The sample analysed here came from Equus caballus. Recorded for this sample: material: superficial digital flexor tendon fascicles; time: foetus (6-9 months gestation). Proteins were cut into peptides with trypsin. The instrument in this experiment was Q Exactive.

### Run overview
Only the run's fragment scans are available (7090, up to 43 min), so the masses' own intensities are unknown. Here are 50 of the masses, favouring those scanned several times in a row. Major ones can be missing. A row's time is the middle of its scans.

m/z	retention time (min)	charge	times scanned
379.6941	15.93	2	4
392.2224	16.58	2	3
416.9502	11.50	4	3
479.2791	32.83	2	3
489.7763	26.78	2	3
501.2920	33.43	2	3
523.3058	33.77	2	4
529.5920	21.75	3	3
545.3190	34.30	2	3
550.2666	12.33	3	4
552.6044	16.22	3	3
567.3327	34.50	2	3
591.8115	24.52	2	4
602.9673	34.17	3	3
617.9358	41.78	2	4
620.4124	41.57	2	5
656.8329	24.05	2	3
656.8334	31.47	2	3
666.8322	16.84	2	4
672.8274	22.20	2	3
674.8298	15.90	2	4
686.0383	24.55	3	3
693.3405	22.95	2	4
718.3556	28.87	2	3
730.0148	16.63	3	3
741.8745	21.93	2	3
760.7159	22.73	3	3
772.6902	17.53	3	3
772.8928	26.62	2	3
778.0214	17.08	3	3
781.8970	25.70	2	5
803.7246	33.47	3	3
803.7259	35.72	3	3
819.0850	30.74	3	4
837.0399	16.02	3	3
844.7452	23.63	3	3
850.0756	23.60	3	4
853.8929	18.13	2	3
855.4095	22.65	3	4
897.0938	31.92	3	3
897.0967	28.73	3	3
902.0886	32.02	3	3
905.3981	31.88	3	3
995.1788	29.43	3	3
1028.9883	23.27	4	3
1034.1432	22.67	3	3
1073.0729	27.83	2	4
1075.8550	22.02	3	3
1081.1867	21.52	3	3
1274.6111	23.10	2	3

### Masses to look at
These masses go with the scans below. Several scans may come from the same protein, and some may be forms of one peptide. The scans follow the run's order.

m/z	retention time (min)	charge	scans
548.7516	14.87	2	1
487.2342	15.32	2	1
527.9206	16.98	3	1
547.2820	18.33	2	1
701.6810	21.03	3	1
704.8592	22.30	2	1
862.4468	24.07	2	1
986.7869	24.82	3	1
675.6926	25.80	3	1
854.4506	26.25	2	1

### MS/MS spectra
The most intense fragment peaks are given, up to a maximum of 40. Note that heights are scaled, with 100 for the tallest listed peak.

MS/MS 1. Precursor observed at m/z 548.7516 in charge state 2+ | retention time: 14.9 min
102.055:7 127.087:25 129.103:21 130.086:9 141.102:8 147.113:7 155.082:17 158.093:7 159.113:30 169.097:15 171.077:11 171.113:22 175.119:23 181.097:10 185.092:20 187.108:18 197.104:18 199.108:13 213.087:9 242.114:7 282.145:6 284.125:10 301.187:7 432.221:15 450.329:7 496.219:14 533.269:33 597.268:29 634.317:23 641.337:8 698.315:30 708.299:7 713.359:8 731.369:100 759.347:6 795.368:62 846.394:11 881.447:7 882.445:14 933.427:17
Fragment matches:
* 158.093 = y1-NH3
* 159.113 = a2
* 169.097 = b2-H2O
* 175.119 = y1
* 187.108 = b2
* 284.125 = b3-H2O
* 432.221 = y4-CH4SO
* 496.219 = y4
* 533.269 = y5-CH4SO
* 597.268 = y5
* 634.317 = y6-CH4SO
* 698.315 = y6
* 731.369 = y7-CH4SO
* 795.368 = y7
* 846.394 = y8-CH4SO
* 933.427 = y9-CH4SO
Peptide: VSDPTTSSM[+15.9949]R (prob. 0.99)
Source protein: Collagen alpha-1(XII) chain (COL12A1, A0A3Q2HPX3)

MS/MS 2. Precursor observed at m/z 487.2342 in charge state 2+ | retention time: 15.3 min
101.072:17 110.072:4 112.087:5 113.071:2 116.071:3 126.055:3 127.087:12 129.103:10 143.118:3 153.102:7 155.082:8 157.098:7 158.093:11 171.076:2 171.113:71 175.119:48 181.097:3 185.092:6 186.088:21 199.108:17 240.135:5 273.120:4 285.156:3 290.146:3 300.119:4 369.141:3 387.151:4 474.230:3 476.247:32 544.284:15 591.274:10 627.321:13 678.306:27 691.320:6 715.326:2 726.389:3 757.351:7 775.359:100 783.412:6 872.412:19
Fragment matches:
* 112.087 = imm(R-NH3)
* 157.098 = internal-PS-CO
* 158.093 = y1-NH3
* 171.113 = a2
* 175.119 = y1
* 181.097 = b2-H2O
* 185.092 = internal-PS
* 199.108 = b2
* 273.120 = y2-NH3
* 290.146 = y2
* 300.119 = internal-PSD
* 387.151 = internal-PSDS
* 476.247 = y4
* 591.274 = y5
* 678.306 = y6
* 757.351 = y7-H2O
* 775.359 = y7
* 872.412 = y8
Peptide: TPPSDSVDR (prob. 0.99)
Source protein: Collagen alpha-1(XII) chain (COL12A1, A0A3Q2HPX3)

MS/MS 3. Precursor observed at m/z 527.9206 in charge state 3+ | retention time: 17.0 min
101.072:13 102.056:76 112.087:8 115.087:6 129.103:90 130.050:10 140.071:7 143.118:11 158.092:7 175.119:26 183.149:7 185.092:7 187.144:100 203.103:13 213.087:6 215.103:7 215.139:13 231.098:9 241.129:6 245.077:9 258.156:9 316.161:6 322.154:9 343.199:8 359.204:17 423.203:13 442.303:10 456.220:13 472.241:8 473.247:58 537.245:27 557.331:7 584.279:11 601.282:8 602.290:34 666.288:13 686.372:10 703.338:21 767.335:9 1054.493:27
Fragment matches:
* 102.056 = imm(E)
* 112.087 = imm(R-NH3)
* 158.092 = y1-NH3
* 175.119 = y1
* 187.144 = a2
* 215.139 = b2
* 258.156 = y2-CH4SO
* 322.154 = y2
* 343.199 = internal-KVD
* 359.204 = y3-CH4SO
* 423.203 = y3
* 442.303 = b4
* 472.241 = internal-KVDE
* 473.247 = y4-CH4SO
* 537.245 = y4
* 557.331 = b5
* 602.290 = y5-CH4SO
* 666.288 = y5
* 686.372 = b6
* 703.338 = y6-CH4SO
* 767.335 = y6
Peptide: TLKVDEETENTM[+15.9949]R (prob. 0.99)
Source protein: Collagen alpha-1(XII) chain (COL12A1, A0A3Q2HPX3)

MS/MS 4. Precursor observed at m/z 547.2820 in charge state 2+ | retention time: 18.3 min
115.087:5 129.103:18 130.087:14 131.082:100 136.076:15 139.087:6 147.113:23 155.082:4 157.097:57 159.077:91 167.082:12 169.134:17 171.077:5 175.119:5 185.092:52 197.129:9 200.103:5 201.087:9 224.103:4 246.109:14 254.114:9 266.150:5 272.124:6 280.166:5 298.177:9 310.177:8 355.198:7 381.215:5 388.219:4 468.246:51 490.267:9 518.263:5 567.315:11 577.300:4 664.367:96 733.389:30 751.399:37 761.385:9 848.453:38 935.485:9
Fragment matches:
* 129.103 = y1-H2O
* 130.087 = y1-NH3
* 131.082 = a2
* 136.076 = imm(Y)
* 147.113 = y1
* 157.097 = internal-SP-CO
* 159.077 = b2
* 167.082 = internal-SP-H2O
* 169.134 = internal-PV-CO
* 185.092 = internal-SP
* 197.129 = internal-PV
* 246.109 = b3
* 254.114 = internal-SPS-H2O
* 272.124 = internal-SPS
* 280.166 = internal-PVT-H2O
* 298.177 = internal-PVT
* 310.177 = y2
* 355.198 = internal-PVTG
* 381.215 = internal-PSPV
* 468.246 = y4
* 518.263 = internal-PVTGY
* 567.315 = y5
* 664.367 = y6
* 733.389 = y7-H2O
* 751.399 = y7
* 848.453 = y8
* 935.485 = y9
Peptide: SASPSPVTGYK (prob. 0.99)
Source protein: Collagen alpha-1(XII) chain (COL12A1, A0A3Q2HPX3)

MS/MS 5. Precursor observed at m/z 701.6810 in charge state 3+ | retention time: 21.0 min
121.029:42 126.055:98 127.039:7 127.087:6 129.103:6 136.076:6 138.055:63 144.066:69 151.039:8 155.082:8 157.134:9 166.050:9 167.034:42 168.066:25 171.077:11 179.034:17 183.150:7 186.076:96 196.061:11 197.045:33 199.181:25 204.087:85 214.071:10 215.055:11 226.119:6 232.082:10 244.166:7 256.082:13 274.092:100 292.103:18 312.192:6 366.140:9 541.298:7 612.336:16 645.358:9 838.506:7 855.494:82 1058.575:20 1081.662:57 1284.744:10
Fragment matches: none
Peptide: no peptide assigned

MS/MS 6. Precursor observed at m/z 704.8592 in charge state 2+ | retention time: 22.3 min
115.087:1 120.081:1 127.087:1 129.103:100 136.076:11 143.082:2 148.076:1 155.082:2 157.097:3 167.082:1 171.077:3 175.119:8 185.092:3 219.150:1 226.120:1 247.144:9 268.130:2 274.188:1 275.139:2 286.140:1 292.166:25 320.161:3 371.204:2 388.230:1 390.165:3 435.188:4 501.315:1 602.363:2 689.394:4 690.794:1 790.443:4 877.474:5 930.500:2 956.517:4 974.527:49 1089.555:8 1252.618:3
Fragment matches:
* 129.103 = a1
* 136.076 = imm(Y)
* 157.097 = b1
* 167.082 = internal-PS-H2O
* 175.119 = y1
* 185.092 = internal-PS
* 268.130 = internal-PST-H2O
* 274.188 = y2
* 286.140 = internal-PST
* 292.166 = a2
* 320.161 = b2
* 371.204 = y3-NH3
* 388.230 = y3
* 435.188 = b3
* 501.315 = y4
* 602.363 = y5
* 689.394 = y6
* 790.443 = y7
* 877.474 = y8
* 956.517 = y9-H2O
* 974.527 = y9
* 1089.555 = y10
* 1252.618 = y11
Peptide: [+57.0215]-VYDPSTSTLNVR (prob. 0.90)
Source protein: Collagen alpha-1(XII) chain (COL12A1, A0A3Q2HPX3)

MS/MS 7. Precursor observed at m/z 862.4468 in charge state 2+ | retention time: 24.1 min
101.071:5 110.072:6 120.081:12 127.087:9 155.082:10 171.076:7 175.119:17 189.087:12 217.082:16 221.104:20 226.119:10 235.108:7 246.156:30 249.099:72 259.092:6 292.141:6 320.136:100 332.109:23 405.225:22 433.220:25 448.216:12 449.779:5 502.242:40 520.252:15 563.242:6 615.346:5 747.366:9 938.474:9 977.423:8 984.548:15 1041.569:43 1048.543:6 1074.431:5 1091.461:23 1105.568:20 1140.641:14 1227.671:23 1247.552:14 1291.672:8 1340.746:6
Fragment matches:
* 101.071 = imm(Q)
* 110.072 = imm(H)
* 127.087 = internal-GP-CO
* 155.082 = internal-GP
* 175.119 = y1
* 221.104 = a2
* 226.119 = internal-PQ
* 249.099 = b2
* 292.141 = a3
* 320.136 = b3
* 405.225 = a4
* 433.220 = b4
* 502.242 = b5-H2O
* 520.252 = b5
* 984.548 = y9-CH4SO
* 1041.569 = y10-CH4SO
* 1048.543 = y9
* 1105.568 = y10
* 1140.641 = y11-CH4SO
* 1227.671 = y12-CH4SO
* 1291.672 = y12
* 1340.746 = y13-CH4SO
Peptide: [-17.0265]-QHALSVGPQTTM[+15.9949]LSVR (prob. 0.90)
Source protein: Collagen alpha-1(XII) chain (COL12A1, A0A3Q2HPX3)

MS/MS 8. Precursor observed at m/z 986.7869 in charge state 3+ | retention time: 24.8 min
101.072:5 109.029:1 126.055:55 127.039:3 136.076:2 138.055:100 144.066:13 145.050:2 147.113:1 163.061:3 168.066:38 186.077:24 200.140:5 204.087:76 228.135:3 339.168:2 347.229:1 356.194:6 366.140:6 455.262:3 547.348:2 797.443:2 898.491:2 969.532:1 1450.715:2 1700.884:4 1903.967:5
Fragment matches:
* 101.072 = imm(Q)
* 136.076 = imm(Y)
* 138.055 = HexNAc fragment
* 144.066 = HexNAc fragment
* 147.113 = y1
* 168.066 = HexNAc-2H2O
* 186.077 = HexNAc-H2O
* 200.140 = a2
* 204.087 = HexNAc
* 228.135 = b2
* 339.168 = b3-NH3
* 347.229 = y3
* 356.194 = b3
* 366.140 = HexHexNAc
* 455.262 = b4
* 547.348 = y5
* 797.443 = y7
* 898.491 = y8
* 969.532 = y9
* 1700.884 = Y0
* 1903.967 = Y1
Peptide: NLQVYN[+1257.4494]ATSYSLTVK (prob. 0.90)
Source protein: Collagen alpha-1(XII) chain (COL12A1, A0A3Q2HPX3)

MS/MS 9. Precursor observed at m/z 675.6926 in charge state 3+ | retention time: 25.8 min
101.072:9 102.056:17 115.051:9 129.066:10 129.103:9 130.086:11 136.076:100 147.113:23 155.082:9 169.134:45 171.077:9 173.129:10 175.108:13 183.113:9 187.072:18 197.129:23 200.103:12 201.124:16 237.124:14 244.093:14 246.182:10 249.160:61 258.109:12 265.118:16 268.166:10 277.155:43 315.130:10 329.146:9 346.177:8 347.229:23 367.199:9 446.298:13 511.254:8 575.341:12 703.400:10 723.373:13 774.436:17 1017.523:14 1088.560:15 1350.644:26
Fragment matches:
* 101.072 = imm(Q)
* 102.056 = imm(E)
* 115.051 = internal-GG
* 129.066 = internal-AG
* 129.103 = y1-H2O
* 130.086 = y1-NH3
* 136.076 = imm(Y)
* 147.113 = y1
* 169.134 = internal-PV-CO
* 173.129 = internal-VT-CO
* 183.113 = internal-VT-H2O
* 187.072 = internal-GE
* 197.129 = internal-PV
* 200.103 = internal-AQ
* 201.124 = internal-VT
* 237.124 = internal-TY-CO
* 244.093 = internal-GGE
* 246.182 = y2
* 249.160 = a2
* 258.109 = internal-QE
* 265.118 = internal-TY
* 268.166 = internal-PVA
* 277.155 = b2
* 315.130 = internal-AGGE
* 329.146 = internal-EAQ
* 347.229 = y3
* 446.298 = y4
* 511.254 = internal-PVAGGE
* 575.341 = y5
* 703.400 = y6
* 723.373 = b6-H2O
* 774.436 = y7
* 1017.523 = y10
* 1088.560 = y11
Peptide: YLVTYTPVAGGEAQEVTVK (prob. 0.99)
Source protein: Collagen alpha-1(XII) chain (COL12A1, A0A3Q2HPX3)

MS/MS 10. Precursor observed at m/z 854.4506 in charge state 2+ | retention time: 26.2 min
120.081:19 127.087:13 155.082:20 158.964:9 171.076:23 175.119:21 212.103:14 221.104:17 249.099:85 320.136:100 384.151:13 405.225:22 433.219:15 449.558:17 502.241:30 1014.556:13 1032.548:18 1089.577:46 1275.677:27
Compared with scan 7, this peptide measures about 15.99 Da lighter. The peaks in common include that scan's b2, b3, b4 and y1. Moved by the same mass: that scan's y9 to 1032.548, y10 to 1089.577, y12 to 1275.677.
Fragment matches:
* 127.087 = internal-GP-CO
* 155.082 = internal-GP
* 175.119 = y1
* 221.104 = a2
* 249.099 = b2
* 320.136 = b3
* 405.225 = a4
* 433.219 = b4
* 502.241 = b5-H2O
* 1014.556 = y9-H2O
* 1032.548 = y9
* 1089.577 = y10
* 1275.677 = y12
Peptide: [-17.0265]-QHALSVGPQTTMLSVR (prob. 0.90)
Source protein: Collagen alpha-1(XII) chain (COL12A1, A0A3Q2HPX3)

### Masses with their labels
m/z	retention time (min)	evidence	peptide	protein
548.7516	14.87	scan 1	VSDPTTSSM[+15.9949]R	COL12A1
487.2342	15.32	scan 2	TPPSDSVDR	COL12A1
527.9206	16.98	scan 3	TLKVDEETENTM[+15.9949]R	COL12A1
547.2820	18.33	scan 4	SASPSPVTGYK	COL12A1
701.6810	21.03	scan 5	no label	-
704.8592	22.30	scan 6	[+57.0215]-VYDPSTSTLNVR	COL12A1
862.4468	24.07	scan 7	[-17.0265]-QHALSVGPQTTM[+15.9949]LSVR	COL12A1
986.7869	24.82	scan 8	NLQVYN[+1257.4494]ATSYSLTVK	COL12A1
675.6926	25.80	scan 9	YLVTYTPVAGGEAQEVTVK	COL12A1
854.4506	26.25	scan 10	[-17.0265]-QHALSVGPQTTMLSVR	COL12A1

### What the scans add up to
- Scans 1, 2, 3, 4, 6, 7, 8, 9 and 10: 8 peptides of Collagen alpha-1(XII) chain (COL12A1, A0A3Q2HPX3). These scans cover residues 355-365, 377-392, 822-831, 844-862, 1001-1013, 1406-1414, 1760-1774 and 1854-1865 of its 3120 residues.